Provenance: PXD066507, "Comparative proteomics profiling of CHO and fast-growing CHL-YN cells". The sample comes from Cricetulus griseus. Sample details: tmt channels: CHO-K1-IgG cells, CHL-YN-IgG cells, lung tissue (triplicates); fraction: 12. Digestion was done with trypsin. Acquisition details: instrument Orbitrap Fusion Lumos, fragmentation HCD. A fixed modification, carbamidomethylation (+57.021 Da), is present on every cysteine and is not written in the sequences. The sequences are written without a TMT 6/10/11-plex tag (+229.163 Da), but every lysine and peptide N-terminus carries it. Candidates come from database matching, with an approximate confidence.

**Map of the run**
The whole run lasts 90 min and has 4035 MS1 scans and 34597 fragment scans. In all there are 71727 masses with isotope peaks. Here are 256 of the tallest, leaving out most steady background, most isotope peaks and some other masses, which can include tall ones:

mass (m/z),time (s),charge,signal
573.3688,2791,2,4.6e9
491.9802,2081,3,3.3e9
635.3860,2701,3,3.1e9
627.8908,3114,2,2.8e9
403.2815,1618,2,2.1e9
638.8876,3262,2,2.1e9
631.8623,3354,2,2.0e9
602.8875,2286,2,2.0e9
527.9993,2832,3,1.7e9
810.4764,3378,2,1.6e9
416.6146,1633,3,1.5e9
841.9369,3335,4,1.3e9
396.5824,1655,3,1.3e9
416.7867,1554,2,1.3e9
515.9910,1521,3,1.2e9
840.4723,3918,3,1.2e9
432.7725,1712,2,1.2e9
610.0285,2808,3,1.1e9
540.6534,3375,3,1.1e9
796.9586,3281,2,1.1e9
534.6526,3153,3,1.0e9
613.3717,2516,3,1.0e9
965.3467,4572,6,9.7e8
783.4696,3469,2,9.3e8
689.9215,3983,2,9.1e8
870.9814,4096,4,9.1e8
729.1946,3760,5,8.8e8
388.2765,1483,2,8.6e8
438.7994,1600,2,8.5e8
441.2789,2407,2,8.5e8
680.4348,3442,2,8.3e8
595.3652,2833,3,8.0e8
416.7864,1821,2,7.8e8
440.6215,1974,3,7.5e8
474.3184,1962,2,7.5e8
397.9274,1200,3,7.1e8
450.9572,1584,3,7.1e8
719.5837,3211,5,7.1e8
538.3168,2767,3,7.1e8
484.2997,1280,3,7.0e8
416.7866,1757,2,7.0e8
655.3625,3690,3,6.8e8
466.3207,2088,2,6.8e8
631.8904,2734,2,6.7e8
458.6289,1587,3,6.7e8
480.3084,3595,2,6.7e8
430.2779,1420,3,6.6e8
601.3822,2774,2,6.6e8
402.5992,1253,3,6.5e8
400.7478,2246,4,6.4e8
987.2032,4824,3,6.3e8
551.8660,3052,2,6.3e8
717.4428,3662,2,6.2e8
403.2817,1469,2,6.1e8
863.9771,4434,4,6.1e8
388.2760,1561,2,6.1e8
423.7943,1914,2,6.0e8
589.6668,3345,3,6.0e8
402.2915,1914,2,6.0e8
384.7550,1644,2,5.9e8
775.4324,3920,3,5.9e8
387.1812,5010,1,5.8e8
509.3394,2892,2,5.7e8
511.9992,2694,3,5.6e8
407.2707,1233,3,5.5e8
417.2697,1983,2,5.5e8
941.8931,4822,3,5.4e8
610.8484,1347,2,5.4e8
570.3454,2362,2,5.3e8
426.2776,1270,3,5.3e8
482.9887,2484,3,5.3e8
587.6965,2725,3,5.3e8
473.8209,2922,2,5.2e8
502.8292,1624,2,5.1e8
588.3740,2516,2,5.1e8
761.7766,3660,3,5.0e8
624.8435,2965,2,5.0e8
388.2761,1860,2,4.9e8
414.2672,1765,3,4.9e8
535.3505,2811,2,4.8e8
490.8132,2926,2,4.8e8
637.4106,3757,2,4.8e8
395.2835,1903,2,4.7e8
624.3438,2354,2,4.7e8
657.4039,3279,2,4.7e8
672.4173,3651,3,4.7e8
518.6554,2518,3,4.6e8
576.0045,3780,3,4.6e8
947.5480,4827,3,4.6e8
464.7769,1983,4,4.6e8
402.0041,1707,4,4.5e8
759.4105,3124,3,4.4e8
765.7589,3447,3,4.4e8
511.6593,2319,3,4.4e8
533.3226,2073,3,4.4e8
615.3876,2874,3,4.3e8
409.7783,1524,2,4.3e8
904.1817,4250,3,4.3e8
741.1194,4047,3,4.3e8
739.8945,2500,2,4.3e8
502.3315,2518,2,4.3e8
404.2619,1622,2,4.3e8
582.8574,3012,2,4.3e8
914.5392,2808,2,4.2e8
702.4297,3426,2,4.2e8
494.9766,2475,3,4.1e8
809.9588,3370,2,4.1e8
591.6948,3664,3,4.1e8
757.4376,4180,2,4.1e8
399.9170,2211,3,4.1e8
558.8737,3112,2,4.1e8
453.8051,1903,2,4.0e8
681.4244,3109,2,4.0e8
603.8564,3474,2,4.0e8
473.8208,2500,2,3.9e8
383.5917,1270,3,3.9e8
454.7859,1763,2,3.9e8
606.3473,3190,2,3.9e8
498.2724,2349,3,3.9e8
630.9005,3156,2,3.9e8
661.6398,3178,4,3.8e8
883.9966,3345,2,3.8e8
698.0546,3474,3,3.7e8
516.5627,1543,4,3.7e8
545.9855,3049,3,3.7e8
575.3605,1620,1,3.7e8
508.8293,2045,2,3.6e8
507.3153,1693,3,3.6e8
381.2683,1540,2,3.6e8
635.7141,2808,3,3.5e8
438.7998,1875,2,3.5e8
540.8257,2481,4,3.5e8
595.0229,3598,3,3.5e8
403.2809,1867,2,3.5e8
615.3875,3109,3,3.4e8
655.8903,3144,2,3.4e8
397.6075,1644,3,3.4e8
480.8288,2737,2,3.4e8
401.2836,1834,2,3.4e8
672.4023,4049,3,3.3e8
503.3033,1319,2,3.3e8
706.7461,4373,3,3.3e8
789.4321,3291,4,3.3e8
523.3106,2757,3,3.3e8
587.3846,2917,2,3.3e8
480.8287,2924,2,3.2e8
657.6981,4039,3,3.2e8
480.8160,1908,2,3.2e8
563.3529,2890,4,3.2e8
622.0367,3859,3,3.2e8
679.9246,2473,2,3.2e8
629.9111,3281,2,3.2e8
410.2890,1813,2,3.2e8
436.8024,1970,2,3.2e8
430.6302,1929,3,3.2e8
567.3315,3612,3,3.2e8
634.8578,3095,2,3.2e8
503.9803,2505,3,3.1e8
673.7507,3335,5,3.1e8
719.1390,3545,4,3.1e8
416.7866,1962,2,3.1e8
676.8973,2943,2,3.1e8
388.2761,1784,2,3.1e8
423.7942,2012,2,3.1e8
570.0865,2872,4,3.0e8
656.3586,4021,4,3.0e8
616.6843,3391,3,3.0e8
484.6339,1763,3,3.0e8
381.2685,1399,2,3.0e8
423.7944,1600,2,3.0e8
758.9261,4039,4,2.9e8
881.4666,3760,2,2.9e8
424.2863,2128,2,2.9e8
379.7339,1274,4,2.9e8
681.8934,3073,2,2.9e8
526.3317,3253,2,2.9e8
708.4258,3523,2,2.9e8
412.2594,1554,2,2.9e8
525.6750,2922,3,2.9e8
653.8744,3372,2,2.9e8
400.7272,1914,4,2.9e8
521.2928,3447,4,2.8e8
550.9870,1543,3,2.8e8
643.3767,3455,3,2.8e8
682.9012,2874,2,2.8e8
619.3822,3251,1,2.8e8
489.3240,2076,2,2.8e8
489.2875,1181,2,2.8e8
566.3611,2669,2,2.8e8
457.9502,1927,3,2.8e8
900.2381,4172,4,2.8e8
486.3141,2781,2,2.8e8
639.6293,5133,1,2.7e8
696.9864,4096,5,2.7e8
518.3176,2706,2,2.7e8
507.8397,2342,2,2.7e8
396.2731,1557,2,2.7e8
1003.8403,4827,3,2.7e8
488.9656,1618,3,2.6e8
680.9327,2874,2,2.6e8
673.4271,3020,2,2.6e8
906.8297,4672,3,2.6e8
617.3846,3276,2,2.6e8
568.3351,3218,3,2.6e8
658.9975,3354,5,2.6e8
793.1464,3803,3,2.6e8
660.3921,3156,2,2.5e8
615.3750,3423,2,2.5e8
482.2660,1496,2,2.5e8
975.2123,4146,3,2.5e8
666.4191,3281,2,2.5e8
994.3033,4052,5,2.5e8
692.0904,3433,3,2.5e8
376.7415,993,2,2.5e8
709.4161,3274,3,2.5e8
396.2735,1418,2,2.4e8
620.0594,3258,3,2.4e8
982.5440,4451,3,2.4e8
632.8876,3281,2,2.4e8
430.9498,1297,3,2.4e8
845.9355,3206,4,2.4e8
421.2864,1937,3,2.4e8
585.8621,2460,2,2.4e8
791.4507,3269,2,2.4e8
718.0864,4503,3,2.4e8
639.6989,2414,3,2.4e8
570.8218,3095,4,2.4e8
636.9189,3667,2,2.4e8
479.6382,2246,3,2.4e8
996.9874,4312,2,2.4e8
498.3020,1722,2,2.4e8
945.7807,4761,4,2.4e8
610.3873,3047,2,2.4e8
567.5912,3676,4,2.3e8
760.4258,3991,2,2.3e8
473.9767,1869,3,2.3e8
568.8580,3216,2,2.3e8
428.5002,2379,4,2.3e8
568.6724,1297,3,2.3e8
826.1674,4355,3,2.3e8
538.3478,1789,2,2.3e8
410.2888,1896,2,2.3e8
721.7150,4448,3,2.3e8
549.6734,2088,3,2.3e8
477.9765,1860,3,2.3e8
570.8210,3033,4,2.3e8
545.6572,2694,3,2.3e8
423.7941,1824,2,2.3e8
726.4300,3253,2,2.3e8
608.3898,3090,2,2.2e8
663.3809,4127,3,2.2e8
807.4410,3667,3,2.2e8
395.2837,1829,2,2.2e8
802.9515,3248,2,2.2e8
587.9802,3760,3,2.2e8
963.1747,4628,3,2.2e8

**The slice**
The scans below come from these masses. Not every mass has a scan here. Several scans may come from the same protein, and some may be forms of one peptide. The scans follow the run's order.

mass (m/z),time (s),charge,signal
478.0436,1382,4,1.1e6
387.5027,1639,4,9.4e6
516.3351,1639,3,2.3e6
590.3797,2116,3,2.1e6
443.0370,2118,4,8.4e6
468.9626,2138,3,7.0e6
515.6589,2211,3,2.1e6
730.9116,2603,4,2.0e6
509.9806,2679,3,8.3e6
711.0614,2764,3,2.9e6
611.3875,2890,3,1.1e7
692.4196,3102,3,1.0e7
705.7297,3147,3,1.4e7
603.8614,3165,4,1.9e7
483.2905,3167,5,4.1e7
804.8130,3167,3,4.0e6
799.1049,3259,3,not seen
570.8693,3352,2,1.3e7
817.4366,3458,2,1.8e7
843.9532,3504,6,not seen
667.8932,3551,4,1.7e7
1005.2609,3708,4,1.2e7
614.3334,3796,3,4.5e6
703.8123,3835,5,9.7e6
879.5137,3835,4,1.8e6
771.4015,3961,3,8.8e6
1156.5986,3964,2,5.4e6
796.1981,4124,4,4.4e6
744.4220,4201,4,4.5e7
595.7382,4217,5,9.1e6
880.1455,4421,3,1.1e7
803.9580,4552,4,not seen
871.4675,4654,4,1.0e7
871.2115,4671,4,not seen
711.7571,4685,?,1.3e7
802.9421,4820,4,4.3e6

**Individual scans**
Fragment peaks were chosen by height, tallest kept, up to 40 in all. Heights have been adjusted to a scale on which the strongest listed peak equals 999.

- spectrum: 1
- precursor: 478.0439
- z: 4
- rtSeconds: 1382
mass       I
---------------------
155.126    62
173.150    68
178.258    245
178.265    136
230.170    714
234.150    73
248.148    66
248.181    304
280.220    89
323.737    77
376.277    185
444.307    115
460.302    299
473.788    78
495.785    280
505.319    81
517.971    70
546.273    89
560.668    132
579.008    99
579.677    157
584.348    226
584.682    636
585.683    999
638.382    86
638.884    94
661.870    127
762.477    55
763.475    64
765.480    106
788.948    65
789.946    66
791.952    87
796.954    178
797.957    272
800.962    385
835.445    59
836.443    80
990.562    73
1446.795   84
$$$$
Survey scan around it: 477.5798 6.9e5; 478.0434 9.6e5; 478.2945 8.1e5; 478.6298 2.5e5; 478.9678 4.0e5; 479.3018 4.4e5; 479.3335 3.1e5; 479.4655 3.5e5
Match: KSSNDGKEK
Probability correct: 0.99
Source protein: Splicing regulatory glutamine/lysine-rich protein 1 (Srek1, G3H4M8)
Ion assignments:
376.277 y1
505.319 y2
460.302 y4++
661.870 y8++
990.562 b5
495.785 b5++
473.788 parent-NH3++++
230.170 cleaved tag

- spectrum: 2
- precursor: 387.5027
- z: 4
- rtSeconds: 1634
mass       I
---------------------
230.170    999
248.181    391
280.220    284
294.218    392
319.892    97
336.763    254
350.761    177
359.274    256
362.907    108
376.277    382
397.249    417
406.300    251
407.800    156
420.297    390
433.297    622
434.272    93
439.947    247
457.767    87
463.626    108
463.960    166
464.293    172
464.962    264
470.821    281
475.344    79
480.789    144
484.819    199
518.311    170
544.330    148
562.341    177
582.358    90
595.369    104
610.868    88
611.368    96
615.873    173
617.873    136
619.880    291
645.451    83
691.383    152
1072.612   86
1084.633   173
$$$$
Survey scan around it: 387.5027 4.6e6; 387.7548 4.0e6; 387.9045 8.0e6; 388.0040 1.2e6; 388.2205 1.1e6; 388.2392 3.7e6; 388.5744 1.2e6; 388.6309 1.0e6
Match: KLREEGK
Probability correct: 0.99
Source protein: GMP synthase [glutamine-hydrolyzing] (Gmps, A0A9J7F5B8)
Ion assignments:
376.277 y1
433.297 y2
562.341 y3
691.383 y4
480.789 y6++
294.218 b1++
350.761 b2++
544.330 y3-H2O
420.297 b3-NH3++
484.819 b4-NH3++
230.170 cleaved tag

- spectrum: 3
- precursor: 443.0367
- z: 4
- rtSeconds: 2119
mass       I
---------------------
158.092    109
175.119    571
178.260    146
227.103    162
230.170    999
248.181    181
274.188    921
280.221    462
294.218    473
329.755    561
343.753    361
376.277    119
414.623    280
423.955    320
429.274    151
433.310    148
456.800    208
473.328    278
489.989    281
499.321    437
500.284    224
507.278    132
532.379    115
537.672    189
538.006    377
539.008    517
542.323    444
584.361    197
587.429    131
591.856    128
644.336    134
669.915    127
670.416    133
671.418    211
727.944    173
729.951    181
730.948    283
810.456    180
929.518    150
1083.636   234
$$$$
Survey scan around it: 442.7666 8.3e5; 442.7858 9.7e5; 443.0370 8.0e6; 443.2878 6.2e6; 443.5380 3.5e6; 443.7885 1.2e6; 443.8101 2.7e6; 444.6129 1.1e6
Match: KVPEKPEVR
Probability correct: 0.99
Source protein: Spliceosome associated factor 3, U4/U6 recycling protein (LOC100762447, A0A9J7FYV1)
Ion assignments:
175.119 y1
274.188 y2
500.284 y4
429.274 y5++
1083.636 y7
542.323 y7++
591.856 y8++
587.429 b1
294.218 b1++
343.753 b2++
456.800 b4++
423.955 b5+++
499.321 b7+++
158.092 y1-NH3
227.103 internal PE
584.361 internal PEK
810.456 internal PEKPE
230.170 cleaved tag

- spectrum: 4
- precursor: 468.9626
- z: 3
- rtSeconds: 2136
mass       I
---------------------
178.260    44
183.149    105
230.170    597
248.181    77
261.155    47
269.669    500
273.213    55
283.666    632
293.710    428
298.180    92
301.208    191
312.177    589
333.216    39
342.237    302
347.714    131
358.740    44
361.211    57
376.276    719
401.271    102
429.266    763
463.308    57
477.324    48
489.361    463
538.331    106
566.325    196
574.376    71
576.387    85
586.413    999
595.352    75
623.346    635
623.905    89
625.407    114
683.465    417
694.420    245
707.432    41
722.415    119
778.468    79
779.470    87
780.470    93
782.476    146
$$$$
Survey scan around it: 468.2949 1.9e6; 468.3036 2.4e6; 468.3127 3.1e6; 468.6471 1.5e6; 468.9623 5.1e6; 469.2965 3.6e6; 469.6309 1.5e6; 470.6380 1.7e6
Match: AQHGVPPLK
Probability correct: 0.99
Source protein: Golgi-associated plant pathogenesis-related protein 1 (H671_2g7362, A0A061IBY9)
Ion assignments:
376.276 y1
489.361 y2
586.413 y3
293.710 y3++
683.465 y4
342.237 y4++
301.208 b1
429.266 b2
566.325 b3
283.666 b3++
623.346 b4
312.177 b4++
722.415 b5
273.213 a1
401.271 a2
538.331 a3
595.352 a4
694.420 a5
230.170 cleaved tag

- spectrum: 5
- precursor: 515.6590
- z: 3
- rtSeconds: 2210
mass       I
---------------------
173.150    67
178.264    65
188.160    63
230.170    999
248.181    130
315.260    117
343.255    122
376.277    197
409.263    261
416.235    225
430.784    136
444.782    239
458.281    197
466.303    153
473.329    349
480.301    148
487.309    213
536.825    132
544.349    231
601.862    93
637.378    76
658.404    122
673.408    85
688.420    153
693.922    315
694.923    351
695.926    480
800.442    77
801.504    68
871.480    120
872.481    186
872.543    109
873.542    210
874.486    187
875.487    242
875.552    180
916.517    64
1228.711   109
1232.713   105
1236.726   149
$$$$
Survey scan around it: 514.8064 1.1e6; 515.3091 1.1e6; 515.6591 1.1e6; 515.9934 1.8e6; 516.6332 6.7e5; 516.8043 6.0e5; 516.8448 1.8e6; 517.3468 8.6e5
Match: LDGKAEPK
Probability correct: 0.99
Source protein: IQ motif containing GTPase activating protein 2 (Iqgap2, A0A8C2MQW5)
Ion assignments:
376.277 y1
473.329 y2
673.408 y4
544.349 y6++
601.862 y7++
343.255 b1
458.281 b2
536.825 b6++
315.260 a1
487.309 a3
230.170 cleaved tag

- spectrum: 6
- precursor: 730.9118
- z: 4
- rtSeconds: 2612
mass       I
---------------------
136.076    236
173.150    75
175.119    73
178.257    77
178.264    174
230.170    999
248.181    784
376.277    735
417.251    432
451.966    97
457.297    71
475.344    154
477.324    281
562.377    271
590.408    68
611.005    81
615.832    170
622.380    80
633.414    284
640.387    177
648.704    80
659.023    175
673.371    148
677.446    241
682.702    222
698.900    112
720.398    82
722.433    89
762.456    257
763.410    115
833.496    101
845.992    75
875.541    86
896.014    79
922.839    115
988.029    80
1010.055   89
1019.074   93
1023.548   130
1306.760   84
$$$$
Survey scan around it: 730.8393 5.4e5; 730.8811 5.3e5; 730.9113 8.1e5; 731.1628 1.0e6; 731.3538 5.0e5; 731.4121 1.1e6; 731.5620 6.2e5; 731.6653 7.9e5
Match: MKDQGPDKENSGAIEASVK
Probability correct: 0.99
Source protein: Protein virilizer homolog isoform X3 (Virma, A0A9J7JEM5)
Ion assignments:
376.277 y1
475.344 y2
562.377 y3
633.414 y4
762.456 y5
875.541 y6
845.992 y12++
833.496 b3
417.251 b3++
615.832 b7++
611.005 b10+++
988.029 b12++
659.023 b12+++
1023.548 b13++
682.702 b13+++
720.398 b14+++
763.410 b15+++
230.170 cleaved tag

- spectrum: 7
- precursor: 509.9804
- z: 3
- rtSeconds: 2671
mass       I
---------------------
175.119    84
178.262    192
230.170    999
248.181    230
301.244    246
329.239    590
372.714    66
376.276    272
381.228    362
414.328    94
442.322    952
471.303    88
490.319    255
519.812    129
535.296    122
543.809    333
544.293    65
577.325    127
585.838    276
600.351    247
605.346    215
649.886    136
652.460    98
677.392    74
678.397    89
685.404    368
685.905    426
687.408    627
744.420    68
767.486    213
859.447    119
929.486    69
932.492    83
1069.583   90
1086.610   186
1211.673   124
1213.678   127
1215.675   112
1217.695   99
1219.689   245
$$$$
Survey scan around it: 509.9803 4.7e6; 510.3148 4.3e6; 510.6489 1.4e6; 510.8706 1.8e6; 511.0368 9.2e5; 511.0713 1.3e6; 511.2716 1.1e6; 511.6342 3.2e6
Match: VIPLDRDNK
Probability correct: 0.99
Source protein: DNA damage-binding protein 1 (Ddb1, A0A9J7FL88)
Ion assignments:
376.276 y1
490.319 y2
605.346 y3
381.228 y4++
1086.610 y7
543.809 y7++
600.351 y8++
329.239 b1
442.322 b2
652.460 b4
767.486 b5
519.812 b7++
744.420 y4-NH3
372.714 y4-NH3++
859.447 y5-NH3
1069.583 y7-NH3
535.296 y7-NH3++
301.244 a1
414.328 a2
230.170 cleaved tag

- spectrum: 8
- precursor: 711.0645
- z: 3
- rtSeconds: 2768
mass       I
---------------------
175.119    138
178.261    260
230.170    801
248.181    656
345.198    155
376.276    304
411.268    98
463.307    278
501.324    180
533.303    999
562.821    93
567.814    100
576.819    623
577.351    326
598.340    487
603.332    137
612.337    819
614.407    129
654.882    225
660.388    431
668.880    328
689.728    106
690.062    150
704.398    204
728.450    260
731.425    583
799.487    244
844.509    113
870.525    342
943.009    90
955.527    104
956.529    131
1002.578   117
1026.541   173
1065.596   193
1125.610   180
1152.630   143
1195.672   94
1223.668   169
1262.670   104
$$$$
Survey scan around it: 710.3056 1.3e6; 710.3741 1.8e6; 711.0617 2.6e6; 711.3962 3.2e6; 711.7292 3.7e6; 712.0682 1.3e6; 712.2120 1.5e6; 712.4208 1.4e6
Match: DKFTDSAIAM[Oxidation]NSK
Probability correct: 0.99
Source protein: Ataxin 2-like (A0A8C2MF26)
Ion assignments:
376.276 y1
463.307 y2
577.351 y3
345.198 b1
1065.596 b5
533.303 b5++
1152.630 b6
576.819 b6++
1223.668 b7
612.337 b7++
668.880 b8++
704.398 b9++
660.388 y4-CH4SO
731.425 y5-CH4SO
844.509 y6-CH4SO
1002.578 y8-CH4SO
567.814 b6-H2O++
603.332 b7-H2O++
1195.672 a7
689.728 parent-CH4SO+++
230.170 cleaved tag
690.062 parent-CH4SO+++ M+1

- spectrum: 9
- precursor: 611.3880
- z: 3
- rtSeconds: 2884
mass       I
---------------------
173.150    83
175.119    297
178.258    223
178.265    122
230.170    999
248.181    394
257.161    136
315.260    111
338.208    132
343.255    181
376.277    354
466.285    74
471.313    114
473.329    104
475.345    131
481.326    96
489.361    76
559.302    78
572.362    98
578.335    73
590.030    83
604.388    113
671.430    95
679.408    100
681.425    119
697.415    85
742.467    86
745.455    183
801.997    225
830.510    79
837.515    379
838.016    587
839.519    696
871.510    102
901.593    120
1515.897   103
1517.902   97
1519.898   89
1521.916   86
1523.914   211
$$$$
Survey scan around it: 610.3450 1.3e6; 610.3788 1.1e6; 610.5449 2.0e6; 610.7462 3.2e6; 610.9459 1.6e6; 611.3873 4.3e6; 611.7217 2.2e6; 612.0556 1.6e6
Match: LQTVAEKEVK
Probability correct: 0.99
Source protein: DNA damage-binding protein 1 (Ddb1, A0A9J7FL88)
Ion assignments:
376.277 y1
475.345 y2
604.388 y3
481.326 y4++
681.425 y8++
745.455 y9++
343.255 b1
471.313 b2
572.362 b3
671.430 b4
742.467 b5
871.510 b6
679.408 b8++
315.260 a1
230.170 cleaved tag

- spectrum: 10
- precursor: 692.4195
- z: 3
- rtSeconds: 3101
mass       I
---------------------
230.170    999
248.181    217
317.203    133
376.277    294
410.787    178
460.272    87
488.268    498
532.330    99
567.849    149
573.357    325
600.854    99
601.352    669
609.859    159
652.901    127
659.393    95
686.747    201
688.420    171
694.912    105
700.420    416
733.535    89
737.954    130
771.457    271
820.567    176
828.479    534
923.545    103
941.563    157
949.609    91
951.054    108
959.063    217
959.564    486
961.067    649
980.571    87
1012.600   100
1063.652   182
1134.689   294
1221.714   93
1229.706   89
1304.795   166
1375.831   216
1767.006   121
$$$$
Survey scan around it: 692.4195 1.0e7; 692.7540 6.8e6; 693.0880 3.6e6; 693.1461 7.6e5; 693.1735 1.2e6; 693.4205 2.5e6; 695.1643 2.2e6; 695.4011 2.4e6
Match: SGNIVAGIANESKK
Probability correct: 0.99
Source protein: GMP synthase [glutamine-hydrolyzing] (Gmps, A0A9J7F5B8)
Ion assignments:
376.277 y1
733.535 y2
820.567 y3
410.787 y3++
949.609 y4
1063.652 y5
532.330 y5++
1134.689 y6
567.849 y6++
1304.795 y8
652.901 y8++
1375.831 y9
688.420 y9++
737.954 y10++
317.203 b1
488.268 b3
601.352 b4
700.420 b5
771.457 b6
828.479 b7
941.563 b8
1012.600 b9
923.545 b8-H2O
460.272 a3
573.357 a4
686.747 parent-NH3+++
230.170 cleaved tag

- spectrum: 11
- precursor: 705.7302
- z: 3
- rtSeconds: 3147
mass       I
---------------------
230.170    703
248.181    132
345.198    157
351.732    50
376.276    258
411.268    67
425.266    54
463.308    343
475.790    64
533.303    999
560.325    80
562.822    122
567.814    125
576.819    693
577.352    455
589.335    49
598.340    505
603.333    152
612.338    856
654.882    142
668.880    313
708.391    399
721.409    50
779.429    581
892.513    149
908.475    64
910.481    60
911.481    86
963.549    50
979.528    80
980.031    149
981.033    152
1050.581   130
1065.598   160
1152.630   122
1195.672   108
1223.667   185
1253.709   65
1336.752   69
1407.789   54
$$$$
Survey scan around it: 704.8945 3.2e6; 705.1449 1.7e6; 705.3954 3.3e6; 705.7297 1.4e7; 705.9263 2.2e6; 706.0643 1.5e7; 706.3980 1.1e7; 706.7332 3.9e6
Compared with scan 8, the neutral mass is about 16.00 Da lighter. Recurring here: scan 8's b6, b6++, b7, b7++, b8++, y1, y2 and y3.
Match: DKFTDSAIAMNSK
Probability correct: 0.99
Source protein: Ataxin 2-like (A0A8C2MF26)
Ion assignments:
376.276 y1
463.308 y2
577.352 y3
708.391 y4
779.429 y5
892.513 y6
963.549 y7
1050.581 y8
345.198 b1
351.732 b2++
425.266 b3++
475.790 b4++
1065.598 b5
533.303 b5++
1152.630 b6
576.819 b6++
1223.667 b7
612.338 b7++
1336.752 b8
668.880 b8++
1407.789 b9
560.325 y3-NH3
567.814 b6-H2O++
603.333 b7-H2O++
1195.672 a7
721.409 internal KFTD
230.170 cleaved tag

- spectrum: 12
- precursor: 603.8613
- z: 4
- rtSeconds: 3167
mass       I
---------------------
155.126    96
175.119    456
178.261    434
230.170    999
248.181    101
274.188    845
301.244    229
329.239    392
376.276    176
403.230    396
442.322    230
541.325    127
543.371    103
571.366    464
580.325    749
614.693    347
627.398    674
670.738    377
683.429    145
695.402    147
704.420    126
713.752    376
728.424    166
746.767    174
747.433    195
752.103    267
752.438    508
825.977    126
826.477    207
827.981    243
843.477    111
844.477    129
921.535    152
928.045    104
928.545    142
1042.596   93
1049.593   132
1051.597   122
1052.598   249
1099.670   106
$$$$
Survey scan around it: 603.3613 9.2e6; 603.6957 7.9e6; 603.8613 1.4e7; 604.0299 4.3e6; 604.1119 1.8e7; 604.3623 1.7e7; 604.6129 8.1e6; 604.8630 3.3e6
Match: VIEPLKDFHKDEVR
Probability correct: 0.99
Source protein: GMP synthase [glutamine-hydrolyzing] (Gmps, A0A9J7F5B8)
Ion assignments:
175.119 y1
274.188 y2
403.230 y3
580.325 y7++
921.535 y11++
614.693 y11+++
1042.596 y13++
695.402 y13+++
329.239 b1
442.322 b2
571.366 b3
627.398 b7++
670.738 b11+++
713.752 b12+++
301.244 a1
543.371 a3
683.429 internal PLKD
230.170 cleaved tag

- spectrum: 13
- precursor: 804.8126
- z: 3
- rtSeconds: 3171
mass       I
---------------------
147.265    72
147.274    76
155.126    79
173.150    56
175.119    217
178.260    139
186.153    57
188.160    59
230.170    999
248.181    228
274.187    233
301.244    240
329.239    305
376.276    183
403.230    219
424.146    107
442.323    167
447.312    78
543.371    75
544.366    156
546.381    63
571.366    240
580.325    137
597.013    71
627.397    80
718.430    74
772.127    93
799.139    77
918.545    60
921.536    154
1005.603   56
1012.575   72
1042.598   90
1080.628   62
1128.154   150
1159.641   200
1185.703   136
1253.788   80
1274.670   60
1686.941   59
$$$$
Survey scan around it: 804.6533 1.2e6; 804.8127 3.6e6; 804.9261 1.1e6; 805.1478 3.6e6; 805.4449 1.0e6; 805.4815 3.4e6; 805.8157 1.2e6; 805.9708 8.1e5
The same neutral mass as scan 12, at another charge and at about the same time. Shared peaks include that scan's b3, b7++, y1, y2, y3, y7++, y11++ and y13++.
Match: VIEPLKDFHKDEVR
Probability correct: 0.99
Source protein: GMP synthase [glutamine-hydrolyzing] (Gmps, A0A9J7F5B8)
Ion assignments:
175.119 y1
274.187 y2
403.230 y3
1012.575 y6
1159.641 y7
580.325 y7++
1274.670 y8
921.536 y11++
1042.598 y13++
329.239 b1
442.323 b2
571.366 b3
1253.788 b7
627.397 b7++
1005.603 b11++
301.244 a1
543.371 a3
799.139 parent-NH3+++
230.170 cleaved tag

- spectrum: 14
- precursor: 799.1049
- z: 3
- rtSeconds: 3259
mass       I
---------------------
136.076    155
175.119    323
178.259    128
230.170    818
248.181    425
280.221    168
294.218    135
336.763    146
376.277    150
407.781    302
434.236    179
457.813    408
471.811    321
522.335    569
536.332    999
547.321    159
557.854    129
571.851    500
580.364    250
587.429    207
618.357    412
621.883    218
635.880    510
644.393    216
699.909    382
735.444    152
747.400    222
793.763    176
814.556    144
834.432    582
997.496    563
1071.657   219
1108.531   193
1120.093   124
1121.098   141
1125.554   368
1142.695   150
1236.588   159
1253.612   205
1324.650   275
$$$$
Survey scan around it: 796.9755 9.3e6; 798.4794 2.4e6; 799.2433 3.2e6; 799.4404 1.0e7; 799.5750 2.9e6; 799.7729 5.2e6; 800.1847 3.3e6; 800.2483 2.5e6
Match: KLNQEAQQYSEALASTR
Probability correct: 0.99
Source protein: Golgi-associated plant pathogenesis-related protein 1 (H671_2g7362, A0A061IBY9)
Ion assignments:
175.119 y1
434.236 y4
547.321 y5
618.357 y6
747.400 y7
834.432 y8
997.496 y9
1125.554 y10
1253.612 y11
1324.650 y12
587.429 b1
294.218 b1++
814.556 b3
407.781 b3++
471.811 b4++
1071.657 b5
536.332 b5++
1142.695 b6
571.851 b6++
635.880 b7++
699.909 b8++
1108.531 y10-NH3
1236.588 y11-NH3
136.076 imm Y
230.170 cleaved tag

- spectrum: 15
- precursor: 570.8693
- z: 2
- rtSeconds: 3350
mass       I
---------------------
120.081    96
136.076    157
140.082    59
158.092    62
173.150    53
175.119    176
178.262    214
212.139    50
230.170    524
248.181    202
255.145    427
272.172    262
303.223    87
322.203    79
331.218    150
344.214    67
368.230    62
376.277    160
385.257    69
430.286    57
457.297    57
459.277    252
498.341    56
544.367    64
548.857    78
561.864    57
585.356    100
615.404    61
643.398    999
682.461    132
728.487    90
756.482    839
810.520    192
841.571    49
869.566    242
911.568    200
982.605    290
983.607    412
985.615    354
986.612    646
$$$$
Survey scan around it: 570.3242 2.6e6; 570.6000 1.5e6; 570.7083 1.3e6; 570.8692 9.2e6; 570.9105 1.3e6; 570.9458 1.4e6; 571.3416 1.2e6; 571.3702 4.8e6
Match: TQLALLPR
Probability correct: 0.99
Source protein: Spliceosome associated factor 3, U4/U6 recycling protein (LOC100762447, A0A9J7FYV1)
Ion assignments:
175.119 y1
272.172 y2
385.257 y3
498.341 y4
682.461 y6
810.520 y7
331.218 b1
459.277 b2
643.398 b4
756.482 b5
869.566 b6
158.092 y1-NH3
255.145 y2-NH3
368.230 y3-NH3
303.223 a1
544.367 a3
615.404 a4
728.487 a5
841.571 a6
561.864 parent-H2O++
230.170 cleaved tag

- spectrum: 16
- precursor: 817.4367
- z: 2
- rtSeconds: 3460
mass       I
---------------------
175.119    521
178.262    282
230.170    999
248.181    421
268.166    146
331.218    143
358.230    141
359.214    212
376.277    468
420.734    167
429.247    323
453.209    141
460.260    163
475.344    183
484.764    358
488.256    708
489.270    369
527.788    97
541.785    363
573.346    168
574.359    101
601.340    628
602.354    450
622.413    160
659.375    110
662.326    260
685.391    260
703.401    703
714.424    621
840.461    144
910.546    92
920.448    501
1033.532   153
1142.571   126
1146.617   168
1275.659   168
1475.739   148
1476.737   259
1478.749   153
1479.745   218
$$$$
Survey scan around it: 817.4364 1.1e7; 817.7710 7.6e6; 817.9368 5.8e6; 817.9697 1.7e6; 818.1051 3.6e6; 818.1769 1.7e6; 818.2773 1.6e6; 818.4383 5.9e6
Match: EEIIPVAAEYDR
Probability correct: 0.99
Source protein: Medium-chain specific acyl-CoA dehydrogenase, mitochondrial (Acadm, A0A9J7F7Y3)
Ion assignments:
175.119 y1
453.209 y3
920.448 y8
1033.532 y9
1146.617 y10
1275.659 y11
359.214 b1
488.256 b2
601.340 b3
714.424 b4
910.546 b6
331.218 a1
460.260 a2
573.346 a3
268.166 internal PVA
230.170 cleaved tag

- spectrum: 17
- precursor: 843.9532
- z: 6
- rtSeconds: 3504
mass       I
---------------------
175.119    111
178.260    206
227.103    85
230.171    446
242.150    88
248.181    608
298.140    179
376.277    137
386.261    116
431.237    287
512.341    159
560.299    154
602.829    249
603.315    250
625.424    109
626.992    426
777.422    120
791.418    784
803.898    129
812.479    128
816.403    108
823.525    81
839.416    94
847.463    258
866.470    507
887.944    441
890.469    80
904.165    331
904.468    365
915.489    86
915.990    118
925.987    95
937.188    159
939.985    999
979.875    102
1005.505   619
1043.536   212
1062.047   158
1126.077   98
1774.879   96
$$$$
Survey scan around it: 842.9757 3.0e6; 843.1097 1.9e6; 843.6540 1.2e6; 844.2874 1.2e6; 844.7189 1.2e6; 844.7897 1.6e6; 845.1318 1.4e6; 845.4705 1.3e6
Match: no reliable match

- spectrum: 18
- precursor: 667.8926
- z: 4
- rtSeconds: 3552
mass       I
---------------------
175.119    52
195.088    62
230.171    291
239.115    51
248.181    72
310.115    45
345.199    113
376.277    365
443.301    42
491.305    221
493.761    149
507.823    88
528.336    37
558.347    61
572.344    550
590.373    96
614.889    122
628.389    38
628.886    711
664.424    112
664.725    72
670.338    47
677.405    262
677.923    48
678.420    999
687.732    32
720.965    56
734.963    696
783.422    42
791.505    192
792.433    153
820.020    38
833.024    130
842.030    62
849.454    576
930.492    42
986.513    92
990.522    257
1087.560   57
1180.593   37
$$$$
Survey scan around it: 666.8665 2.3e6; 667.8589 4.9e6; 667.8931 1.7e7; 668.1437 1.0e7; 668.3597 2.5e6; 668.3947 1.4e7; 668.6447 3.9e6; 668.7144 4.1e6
Match: GLQKEEIVLLTHGDSVDK
Probability correct: 0.99
Source protein: GMP synthase [glutamine-hydrolyzing] (Gmps, A0A9J7F5B8)
Ion assignments:
376.277 y1
491.305 y2
590.373 y3
677.405 y4
792.433 y5
849.454 y6
986.513 y7
493.761 y7++
1087.560 y8
528.336 b3
443.301 b4++
507.823 b5++
572.344 b6++
628.886 b7++
678.420 b8++
734.963 b9++
791.505 b10++
842.030 b11++
664.725 b14+++
833.024 b11-H2O++
195.088 internal HG
239.115 internal TH
310.115 internal HGD
230.171 cleaved tag

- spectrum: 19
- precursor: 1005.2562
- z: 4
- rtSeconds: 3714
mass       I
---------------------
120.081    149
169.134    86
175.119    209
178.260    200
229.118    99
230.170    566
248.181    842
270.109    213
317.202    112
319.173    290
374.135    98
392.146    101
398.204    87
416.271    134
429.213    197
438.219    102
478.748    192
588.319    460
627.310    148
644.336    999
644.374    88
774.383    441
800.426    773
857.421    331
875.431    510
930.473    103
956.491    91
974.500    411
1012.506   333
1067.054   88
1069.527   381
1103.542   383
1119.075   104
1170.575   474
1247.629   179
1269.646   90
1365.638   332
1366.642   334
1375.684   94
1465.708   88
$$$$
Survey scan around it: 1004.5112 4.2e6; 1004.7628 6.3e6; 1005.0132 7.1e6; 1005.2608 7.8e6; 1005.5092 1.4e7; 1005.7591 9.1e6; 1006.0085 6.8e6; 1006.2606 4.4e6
Match: SVGDGETVEFDVVEGEKGAEAANVTGPDGVPVEGSR
Probability correct: 0.90
Source protein: DNA-binding protein A-like protein (H671_8g19397, A0A061HZE4)
Ion assignments:
175.119 y1
319.173 y3
644.336 y6
800.426 y8
1012.506 y10
1069.527 y11
1170.575 y12
1269.646 y13
317.202 b1
416.271 b2
588.319 b4
774.383 b6
875.431 b7
974.500 b8
1103.542 b9
1365.638 b11
627.310 y6-NH3
1375.684 y26-H2O++
857.421 b7-H2O
956.491 b8-H2O
229.118 internal VE
270.109 internal GPD
374.135 internal EFD-H2O
392.146 internal EFD
120.081 imm F
230.170 cleaved tag
1366.642 b11 M+1

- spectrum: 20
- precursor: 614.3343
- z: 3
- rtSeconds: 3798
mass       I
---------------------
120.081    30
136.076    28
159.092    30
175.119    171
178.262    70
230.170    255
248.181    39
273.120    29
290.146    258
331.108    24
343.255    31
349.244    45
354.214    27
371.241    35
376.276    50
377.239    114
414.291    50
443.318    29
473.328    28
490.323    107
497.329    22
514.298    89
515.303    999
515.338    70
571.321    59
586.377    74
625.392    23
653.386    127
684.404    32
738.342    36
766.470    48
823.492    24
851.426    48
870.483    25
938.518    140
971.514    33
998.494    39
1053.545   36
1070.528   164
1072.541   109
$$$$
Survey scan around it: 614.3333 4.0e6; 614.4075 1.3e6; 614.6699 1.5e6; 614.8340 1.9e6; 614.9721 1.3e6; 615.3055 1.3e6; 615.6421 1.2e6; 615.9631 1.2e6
Match: FHLASADWIAEPVR
Probability correct: 0.99
Source protein: Large ribosomal subunit protein mL62 (Mrpl58, A0A9J7JY12)
Ion assignments:
175.119 y1
371.241 y3
571.321 y5
684.404 y6
870.483 y7
377.239 b1
514.298 b2
971.514 b7
354.214 y3-NH3
349.244 a1
120.081 imm F
159.092 imm W
230.170 cleaved tag

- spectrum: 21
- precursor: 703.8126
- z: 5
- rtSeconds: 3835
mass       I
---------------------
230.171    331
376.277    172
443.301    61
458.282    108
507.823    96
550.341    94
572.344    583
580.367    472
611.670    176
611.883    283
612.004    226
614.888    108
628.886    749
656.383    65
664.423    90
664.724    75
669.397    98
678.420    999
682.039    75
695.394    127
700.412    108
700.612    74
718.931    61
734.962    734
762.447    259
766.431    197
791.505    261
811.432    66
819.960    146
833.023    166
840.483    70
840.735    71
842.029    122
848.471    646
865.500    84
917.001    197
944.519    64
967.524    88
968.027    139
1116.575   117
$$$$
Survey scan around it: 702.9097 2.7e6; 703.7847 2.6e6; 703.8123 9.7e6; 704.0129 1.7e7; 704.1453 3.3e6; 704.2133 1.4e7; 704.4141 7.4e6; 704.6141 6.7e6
Relative to scan 18, this peptide measures about 846.49 Da heavier. Shared peaks include that scan's b6++, b7++, b8++, b9++, b10++, b11++, b14+++ and y1. Shifted by that mass, divided by the ion's charge: that scan's y7++ to 917.001 (y13++ here).
Match: GLQKEEIVLLTHGDSVDKVADGFK
Probability correct: 0.99
Source protein: GMP synthase [glutamine-hydrolyzing] (Gmps, A0A9J7F5B8)
Ion assignments:
376.277 y1
580.367 y3
695.394 y4
766.431 y5
865.500 y6
611.883 y7++
669.397 y8++
718.931 y9++
762.447 y10++
819.960 y11++
848.471 y12++
917.001 y13++
611.670 y13+++
967.524 y14++
443.301 b4++
507.823 b5++
572.344 b6++
628.886 b7++
678.420 b8++
734.962 b9++
791.505 b10++
842.029 b11++
664.724 b14+++
833.023 b11-H2O++
700.412 parent-NH3^5
230.171 cleaved tag
612.004 y13+++ M+1
700.612 parent-NH3^5 M+1
968.027 y14++ M+1

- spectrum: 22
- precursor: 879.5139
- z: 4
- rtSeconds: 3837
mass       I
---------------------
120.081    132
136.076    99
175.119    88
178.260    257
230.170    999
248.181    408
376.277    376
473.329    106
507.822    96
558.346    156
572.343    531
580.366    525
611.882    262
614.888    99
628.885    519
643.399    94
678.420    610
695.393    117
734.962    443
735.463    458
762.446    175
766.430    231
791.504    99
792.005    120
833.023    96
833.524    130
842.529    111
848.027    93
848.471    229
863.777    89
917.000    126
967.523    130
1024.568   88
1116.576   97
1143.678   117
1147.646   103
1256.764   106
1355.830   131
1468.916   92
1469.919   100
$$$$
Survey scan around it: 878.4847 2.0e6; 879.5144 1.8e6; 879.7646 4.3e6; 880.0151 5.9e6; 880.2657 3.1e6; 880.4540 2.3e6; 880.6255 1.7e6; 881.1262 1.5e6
The same neutral mass as scan 21, at another charge and at about the same time. Recurring here: that scan's y3, y4, y5, y7++, y10++, y12++, y13++ and y14++.
Match: GLQKEEIVLLTHGDSVDKVADGFK
Probability correct: 0.99
Source protein: GMP synthase [glutamine-hydrolyzing] (Gmps, A0A9J7F5B8)
Ion assignments:
376.277 y1
580.366 y3
695.393 y4
766.430 y5
611.882 y7++
762.446 y10++
848.471 y12++
917.000 y13++
967.523 y14++
507.822 b5++
1143.678 b6
572.343 b6++
1256.764 b7
628.885 b7++
1355.830 b8
678.420 b8++
1468.916 b9
734.962 b9++
791.504 b10++
833.023 b11-H2O++
643.399 internal DKVA
120.081 imm F
230.170 cleaved tag
735.463 b9++ M+1
792.005 b10++ M+1
833.524 b11-H2O++ M+1
1469.919 b9 M+1

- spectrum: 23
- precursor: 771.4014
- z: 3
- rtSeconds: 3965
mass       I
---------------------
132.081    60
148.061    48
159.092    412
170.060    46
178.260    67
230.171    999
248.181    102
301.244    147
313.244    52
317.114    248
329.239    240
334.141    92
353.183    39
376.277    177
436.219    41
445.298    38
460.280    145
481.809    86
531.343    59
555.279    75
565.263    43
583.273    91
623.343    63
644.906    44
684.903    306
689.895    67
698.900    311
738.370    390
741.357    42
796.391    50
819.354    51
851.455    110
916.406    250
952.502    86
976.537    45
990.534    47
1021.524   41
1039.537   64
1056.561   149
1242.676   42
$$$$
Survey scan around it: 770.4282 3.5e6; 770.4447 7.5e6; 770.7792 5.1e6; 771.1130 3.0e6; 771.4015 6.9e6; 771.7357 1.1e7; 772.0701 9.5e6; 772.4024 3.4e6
Match: VMYDLTSKPPGTTEWE
Probability correct: 0.99
Source protein: GMP synthase [glutamine-hydrolyzing] (Gmps, A0A9J7F5B8)
Ion assignments:
148.061 y1
334.141 y2
819.354 y7
916.406 y8
329.239 b1
460.280 b2
623.343 b3
738.370 b4
851.455 b5
952.502 b6
1039.537 b7
698.900 b8++
1021.524 b7-H2O
689.895 b8-H2O++
301.244 a1
353.183 internal PPGT
445.298 internal SK
583.273 internal PPGTTE
159.092 imm W
230.171 cleaved tag

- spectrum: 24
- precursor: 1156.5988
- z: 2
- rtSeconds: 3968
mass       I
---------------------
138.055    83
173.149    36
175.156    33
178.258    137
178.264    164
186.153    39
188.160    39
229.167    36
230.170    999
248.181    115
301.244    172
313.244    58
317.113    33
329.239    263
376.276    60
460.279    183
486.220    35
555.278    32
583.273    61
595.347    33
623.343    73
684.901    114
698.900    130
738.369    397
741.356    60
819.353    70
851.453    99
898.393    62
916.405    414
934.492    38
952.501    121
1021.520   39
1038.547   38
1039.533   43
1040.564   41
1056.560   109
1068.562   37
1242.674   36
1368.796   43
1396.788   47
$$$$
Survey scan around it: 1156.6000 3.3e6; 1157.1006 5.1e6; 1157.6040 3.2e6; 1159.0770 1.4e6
The same neutral mass as scan 23, at another charge and at about the same time. Recurring here: that scan's b3, b4, b5, b6, b7, b8++, y7 and y8.
Match: VMYDLTSKPPGTTEWE
Probability correct: 0.99
Source protein: GMP synthase [glutamine-hydrolyzing] (Gmps, A0A9J7F5B8)
Ion assignments:
819.353 y7
916.405 y8
329.239 b1
460.279 b2
623.343 b3
738.369 b4
851.453 b5
952.501 b6
1039.533 b7
1396.788 b8
698.900 b8++
898.393 y8-H2O
934.492 b6-H2O
1021.520 b7-H2O
301.244 a1
595.347 a3
1368.796 a8
486.220 internal PGTTE
583.273 internal PPGTTE
230.170 cleaved tag

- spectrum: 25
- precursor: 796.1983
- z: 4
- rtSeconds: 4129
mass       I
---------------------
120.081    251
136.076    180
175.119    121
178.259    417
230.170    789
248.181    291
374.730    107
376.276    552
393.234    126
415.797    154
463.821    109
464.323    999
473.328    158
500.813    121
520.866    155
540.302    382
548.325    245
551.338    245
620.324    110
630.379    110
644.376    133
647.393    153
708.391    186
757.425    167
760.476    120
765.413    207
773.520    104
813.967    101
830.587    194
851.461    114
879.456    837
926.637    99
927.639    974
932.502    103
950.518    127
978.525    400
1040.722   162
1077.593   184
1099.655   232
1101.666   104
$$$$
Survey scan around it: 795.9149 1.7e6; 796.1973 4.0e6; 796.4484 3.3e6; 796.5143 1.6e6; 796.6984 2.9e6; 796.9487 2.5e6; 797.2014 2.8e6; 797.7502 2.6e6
Match: YFPAGNVVNQGFFEENVLPPKK
Probability correct: 0.99
Source protein: Golgi-associated plant pathogenesis-related protein 1 (H671_2g7362, A0A061IBY9)
Ion assignments:
376.276 y1
830.587 y3
415.797 y3++
927.639 y4
464.323 y4++
1040.722 y5
520.866 y5++
393.234 b1
540.302 b2
708.391 b4
765.413 b5
879.456 b6
978.525 b7
1077.593 b8
851.461 a6
120.081 imm F
136.076 imm Y
230.170 cleaved tag

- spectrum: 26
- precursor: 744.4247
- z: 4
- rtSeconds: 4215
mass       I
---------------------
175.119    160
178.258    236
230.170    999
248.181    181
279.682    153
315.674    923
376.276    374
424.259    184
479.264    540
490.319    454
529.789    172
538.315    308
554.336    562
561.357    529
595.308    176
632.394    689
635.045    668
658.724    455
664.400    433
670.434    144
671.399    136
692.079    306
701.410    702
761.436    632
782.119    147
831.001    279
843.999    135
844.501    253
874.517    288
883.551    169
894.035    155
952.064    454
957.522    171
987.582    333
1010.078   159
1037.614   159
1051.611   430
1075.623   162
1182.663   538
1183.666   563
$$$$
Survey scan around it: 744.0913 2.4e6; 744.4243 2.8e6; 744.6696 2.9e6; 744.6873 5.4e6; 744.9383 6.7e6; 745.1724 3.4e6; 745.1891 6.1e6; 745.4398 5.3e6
Match: REDIVDTMVFKPSDVLLVHFR
Probability correct: 0.90
Source protein: Ataxin 2-like (A0A8C2MF26)
Ion assignments:
175.119 y1
671.399 y5
883.551 y7
1182.663 y10
843.999 y12++
315.674 b3++
957.522 b6
479.264 b6++
529.789 b7++
595.308 b8++
230.170 cleaved tag
844.501 y12++ M+1
1183.666 y10 M+1

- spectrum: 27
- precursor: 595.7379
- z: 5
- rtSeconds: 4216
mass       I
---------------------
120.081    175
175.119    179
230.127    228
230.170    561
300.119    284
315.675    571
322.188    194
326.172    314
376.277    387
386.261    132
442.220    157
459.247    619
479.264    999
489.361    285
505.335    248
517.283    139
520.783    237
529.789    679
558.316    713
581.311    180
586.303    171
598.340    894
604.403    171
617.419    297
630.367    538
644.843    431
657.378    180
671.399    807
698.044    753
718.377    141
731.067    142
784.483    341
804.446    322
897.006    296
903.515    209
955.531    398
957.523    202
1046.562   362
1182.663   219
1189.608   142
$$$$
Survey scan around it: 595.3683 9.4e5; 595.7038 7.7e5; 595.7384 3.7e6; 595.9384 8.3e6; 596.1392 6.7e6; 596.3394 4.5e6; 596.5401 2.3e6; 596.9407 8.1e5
Same neutral mass as scan 26, at another charge and at about the same time. Recurring here: scan 26's b3++, b6, b6++, b7++, y1, y5 and y10.
Match: REDIVDTMVFKPSDVLLVHFR
Probability correct: 0.99
Source protein: Ataxin 2-like (A0A8C2MF26)
Ion assignments:
175.119 y1
322.188 y2
459.247 y3
230.127 y3++
558.316 y4
671.399 y5
784.483 y6
1182.663 y10
315.675 b3++
957.523 b6
479.264 b6++
529.789 b7++
1189.608 b8
644.843 b9++
718.377 b10++
897.006 b11++
598.340 b11+++
1046.562 b14++
698.044 b14+++
731.067 b15+++
442.220 y3-NH3
520.783 b7-H2O++
586.303 b8-H2O++
300.119 internal PSD
505.335 internal FK
604.403 internal VFK
657.378 internal KPSD
120.081 imm F
230.170 cleaved tag
Further peaks fit a co-eluting peptide: GETIPLDVLQIK, 3+, precursor 595.37. Ions: y1 376.277, y2 489.361, b3 517.283, y3 617.419, b4 630.367, b7 955.531

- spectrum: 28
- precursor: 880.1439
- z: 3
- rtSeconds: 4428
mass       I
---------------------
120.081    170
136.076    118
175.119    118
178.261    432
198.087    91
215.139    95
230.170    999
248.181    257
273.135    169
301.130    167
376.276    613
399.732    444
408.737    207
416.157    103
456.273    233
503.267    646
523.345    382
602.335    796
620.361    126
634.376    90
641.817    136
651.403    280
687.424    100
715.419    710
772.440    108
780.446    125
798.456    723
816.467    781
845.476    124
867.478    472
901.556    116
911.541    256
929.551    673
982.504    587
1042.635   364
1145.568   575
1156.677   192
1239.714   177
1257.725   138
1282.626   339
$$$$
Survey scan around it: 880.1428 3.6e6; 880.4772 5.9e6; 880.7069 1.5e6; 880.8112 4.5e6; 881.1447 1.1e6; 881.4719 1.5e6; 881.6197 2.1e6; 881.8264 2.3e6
Match: GTDVITLLNTVHYDSEQFK
Probability correct: 0.99
Source protein: Cytochrome P450 2F2 isoform X2 (LOC100771787, A0A8C2MT58)
Ion assignments:
376.276 y1
523.345 y2
651.403 y3
780.446 y4
867.478 y5
982.504 y6
1145.568 y7
1282.626 y8
641.817 y8++
503.267 b3
602.335 b4
715.419 b5
816.467 b6
929.551 b7
1042.635 b8
1156.677 b9
1257.725 b10
634.376 y3-NH3
798.456 b6-H2O
911.541 b7-H2O
1239.714 b10-H2O
687.424 a5
901.556 a7
215.139 internal IT
273.135 internal HY-CO
301.130 internal HY
416.157 internal HYD
120.081 imm F
136.076 imm Y
230.170 cleaved tag

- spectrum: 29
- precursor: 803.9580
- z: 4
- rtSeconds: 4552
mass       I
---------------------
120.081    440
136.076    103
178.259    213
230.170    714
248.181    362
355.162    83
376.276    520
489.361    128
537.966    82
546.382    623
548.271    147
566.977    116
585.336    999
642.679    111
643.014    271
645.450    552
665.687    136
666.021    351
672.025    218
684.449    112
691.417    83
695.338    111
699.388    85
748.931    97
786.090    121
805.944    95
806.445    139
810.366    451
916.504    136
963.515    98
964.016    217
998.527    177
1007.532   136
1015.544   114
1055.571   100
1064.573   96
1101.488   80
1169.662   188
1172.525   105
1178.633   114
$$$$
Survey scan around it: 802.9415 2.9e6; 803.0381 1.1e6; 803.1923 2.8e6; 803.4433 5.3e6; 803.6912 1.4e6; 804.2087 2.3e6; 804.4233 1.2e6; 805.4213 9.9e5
Match: LVLEHSKDDDSLDSLLDNVVGLK as its M+1 isotope
Probability correct: 0.90
Source protein: Protein virilizer homolog isoform X3 (Virma, A0A9J7JEM5)
Ion assignments:
376.276 y1
489.361 y2
546.382 y3
645.450 y4
916.504 y15++
684.449 b4
805.944 b10++
963.515 b13++
642.679 b13+++
998.527 b14-NH3++
230.170 cleaved tag
643.014 b13+++ M+1
806.445 b10++ M+1
964.016 b13++ M+1

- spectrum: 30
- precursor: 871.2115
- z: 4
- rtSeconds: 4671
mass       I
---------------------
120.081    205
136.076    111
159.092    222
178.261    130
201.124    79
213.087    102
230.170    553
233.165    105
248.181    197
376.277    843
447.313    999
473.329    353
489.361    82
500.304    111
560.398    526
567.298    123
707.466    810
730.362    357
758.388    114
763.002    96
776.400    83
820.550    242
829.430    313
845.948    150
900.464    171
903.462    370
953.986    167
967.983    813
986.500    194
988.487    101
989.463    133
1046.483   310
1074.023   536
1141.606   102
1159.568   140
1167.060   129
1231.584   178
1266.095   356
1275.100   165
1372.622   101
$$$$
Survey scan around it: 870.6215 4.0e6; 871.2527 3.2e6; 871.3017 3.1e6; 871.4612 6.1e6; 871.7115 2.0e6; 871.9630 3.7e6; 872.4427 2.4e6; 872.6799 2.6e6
Match: SYSYVCGISSKDEPDWESLIFLAK
Probability correct: 0.99
Source protein: GMP synthase [glutamine-hydrolyzing] (Gmps, A0A9J7F5B8)
Ion assignments:
376.277 y1
447.313 y2
560.398 y3
707.466 y4
820.550 y5
567.298 b3
730.362 b4
829.430 b5
989.463 b6
1046.483 b7
1159.568 b8
845.948 b11++
903.462 b12++
967.983 b13++
1074.023 b15++
1167.060 b16++
1231.584 b17++
1275.100 b18++
1266.095 b18-H2O++
201.124 internal IS
213.087 internal PD
120.081 imm F
136.076 imm Y
159.092 imm W
230.170 cleaved tag

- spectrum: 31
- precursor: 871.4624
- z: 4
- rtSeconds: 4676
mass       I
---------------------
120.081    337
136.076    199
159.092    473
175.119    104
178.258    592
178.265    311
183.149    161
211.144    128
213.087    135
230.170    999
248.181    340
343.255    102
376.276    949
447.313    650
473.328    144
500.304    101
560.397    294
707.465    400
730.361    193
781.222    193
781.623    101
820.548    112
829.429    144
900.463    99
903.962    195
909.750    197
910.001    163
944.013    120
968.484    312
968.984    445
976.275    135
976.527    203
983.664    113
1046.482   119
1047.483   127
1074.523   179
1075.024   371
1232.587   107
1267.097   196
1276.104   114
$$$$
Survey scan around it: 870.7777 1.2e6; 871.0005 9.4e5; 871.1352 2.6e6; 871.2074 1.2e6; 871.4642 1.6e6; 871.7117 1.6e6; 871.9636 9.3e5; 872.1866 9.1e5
Match: SYSYVCGISSKDEPDWESLIFLAK as its M+1 isotope
Probability correct: 0.90
Source protein: GMP synthase [glutamine-hydrolyzing] (Gmps, A0A9J7F5B8)
Ion assignments:
376.276 y1
447.313 y2
560.397 y3
707.465 y4
820.548 y5
730.361 b4
829.429 b5
1046.482 b7
120.081 imm F
136.076 imm Y
159.092 imm W
230.170 cleaved tag
1047.483 b7 M+1

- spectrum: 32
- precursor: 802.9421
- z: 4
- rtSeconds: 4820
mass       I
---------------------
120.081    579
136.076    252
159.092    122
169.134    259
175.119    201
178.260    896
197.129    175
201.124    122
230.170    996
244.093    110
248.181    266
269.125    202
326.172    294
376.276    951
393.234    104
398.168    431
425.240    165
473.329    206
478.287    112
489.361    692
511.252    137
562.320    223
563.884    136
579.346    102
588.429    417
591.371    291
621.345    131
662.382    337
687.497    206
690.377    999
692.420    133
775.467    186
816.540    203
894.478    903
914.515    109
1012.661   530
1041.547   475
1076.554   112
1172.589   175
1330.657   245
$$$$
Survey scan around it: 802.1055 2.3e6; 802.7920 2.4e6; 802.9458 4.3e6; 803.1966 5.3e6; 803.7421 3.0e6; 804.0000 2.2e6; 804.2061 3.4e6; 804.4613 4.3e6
Match: TFITSDFMTGIAATPGNEIPVEVVLK
Probability correct: 0.99
Source protein: GMP synthase [glutamine-hydrolyzing] (Gmps, A0A9J7F5B8)
Ion assignments:
376.276 y1
489.361 y2
588.429 y3
687.497 y4
816.540 y5
1012.661 y7
478.287 b2
591.371 b3
692.420 b4
894.478 b6
1041.547 b7
1172.589 b8
1330.657 b10
169.134 internal PV-CO
197.129 internal PV
244.093 internal NE
269.125 internal PGN
326.172 internal PVE
398.168 internal PGNE
425.240 internal PVEV
511.252 internal PGNEI
120.081 imm F
230.170 cleaved tag

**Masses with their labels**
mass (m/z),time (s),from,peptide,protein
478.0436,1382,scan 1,KSSNDGKEK,Srek1
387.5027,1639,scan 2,KLREEGK,Gmps
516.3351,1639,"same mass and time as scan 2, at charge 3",KLREEGK,Gmps
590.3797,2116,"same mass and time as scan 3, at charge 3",KVPEKPEVR,"Spliceosome associated factor 3, U4/U6 recycling protein (A0A9J7FYV1)"
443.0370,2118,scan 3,KVPEKPEVR,"Spliceosome associated factor 3, U4/U6 recycling protein (A0A9J7FYV1)"
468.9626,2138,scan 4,AQHGVPPLK,Golgi-associated plant pathogenesis-related protein 1 (A0A061IBY9)
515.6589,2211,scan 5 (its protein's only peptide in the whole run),LDGKAEPK,Iqgap2 (rests on one peptide)
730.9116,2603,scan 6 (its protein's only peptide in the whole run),MKDQGPDKENSGAIEASVK,Virma (rests on one peptide)
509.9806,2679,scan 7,VIPLDRDNK,Ddb1
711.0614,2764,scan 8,DKFTDSAIAM[Oxidation]NSK,Ataxin 2-like (A0A8C2MF26)
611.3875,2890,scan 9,LQTVAEKEVK,Ddb1
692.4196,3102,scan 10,SGNIVAGIANESKK,Gmps
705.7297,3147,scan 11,DKFTDSAIAMNSK,Ataxin 2-like (A0A8C2MF26)
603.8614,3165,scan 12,VIEPLKDFHKDEVR,Gmps
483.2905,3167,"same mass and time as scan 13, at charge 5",VIEPLKDFHKDEVR,Gmps
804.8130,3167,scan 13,VIEPLKDFHKDEVR,Gmps
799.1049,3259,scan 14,KLNQEAQQYSEALASTR,Golgi-associated plant pathogenesis-related protein 1 (A0A061IBY9)
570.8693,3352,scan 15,TQLALLPR,"Spliceosome associated factor 3, U4/U6 recycling protein (A0A9J7FYV1)"
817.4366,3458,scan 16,EEIIPVAAEYDR,Acadm
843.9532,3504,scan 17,unlabelled,-
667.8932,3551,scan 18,GLQKEEIVLLTHGDSVDK,Gmps
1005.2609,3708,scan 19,SVGDGETVEFDVVEGEKGAEAANVTGPDGVPVEGSR,DNA-binding protein A-like protein (A0A061HZE4)
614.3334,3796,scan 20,FHLASADWIAEPVR,Mrpl58
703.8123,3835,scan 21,GLQKEEIVLLTHGDSVDKVADGFK,Gmps
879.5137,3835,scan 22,GLQKEEIVLLTHGDSVDKVADGFK,Gmps
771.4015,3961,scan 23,VMYDLTSKPPGTTEWE,Gmps
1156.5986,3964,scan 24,VMYDLTSKPPGTTEWE,Gmps
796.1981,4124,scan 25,YFPAGNVVNQGFFEENVLPPKK,Golgi-associated plant pathogenesis-related protein 1 (A0A061IBY9)
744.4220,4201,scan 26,REDIVDTMVFKPSDVLLVHFR,Ataxin 2-like (A0A8C2MF26)
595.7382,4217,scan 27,REDIVDTMVFKPSDVLLVHFR,Ataxin 2-like (A0A8C2MF26)
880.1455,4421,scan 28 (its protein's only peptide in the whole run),GTDVITLLNTVHYDSEQFK,Cytochrome P450 2F2 isoform X2 (A0A8C2MT58) (rests on one peptide)
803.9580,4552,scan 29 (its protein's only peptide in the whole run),LVLEHSKDDDSLDSLLDNVVGLK as its M+1 isotope,Virma (rests on one peptide)
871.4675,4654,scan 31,SYSYVCGISSKDEPDWESLIFLAK as its M+1 isotope,Gmps
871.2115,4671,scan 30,SYSYVCGISSKDEPDWESLIFLAK,Gmps
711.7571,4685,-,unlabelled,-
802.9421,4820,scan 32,TFITSDFMTGIAATPGNEIPVEVVLK,Gmps

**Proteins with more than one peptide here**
- Scans 2, 10, 12, 13, 18, 21, 22, 23, 24, 30, 31 and 32: 8 peptides of GMP synthase [glutamine-hydrolyzing] (Gmps, A0A9J7F5B8). These scans cover residues 182-205, 210-223, 440-460, 565-588, 679-704 and 718-733 of its 733 residues.
- Scans 3 and 15: 2 peptides of Spliceosome associated factor 3, U4/U6 recycling protein (LOC100762447, A0A9J7FYV1). These scans cover residues 900-908 and 929-936 of its 980 residues.
- Scans 4, 14 and 25: 3 peptides of Golgi-associated plant pathogenesis-related protein 1 (H671_2g7362, A0A061IBY9). These scans cover residues 49-57, 61-77 and 160-181 of its 181 residues.
- Scans 6 and 29: 2 peptides of Protein virilizer homolog isoform X3 (Virma, A0A9J7JEM5). These scans cover residues 366-384 and 1458-1480 of its 1811 residues.
- Scans 7 and 9: 2 peptides of DNA damage-binding protein 1 (Ddb1, A0A9J7FL88). These scans cover residues 142-150 and 870-879 of its 1152 residues.
- Scans 8, 11, 26 and 27: 2 peptides of Ataxin 2-like (A0A8C2MF26). These scans cover residues 88-108 and 118-130 of its 994 residues.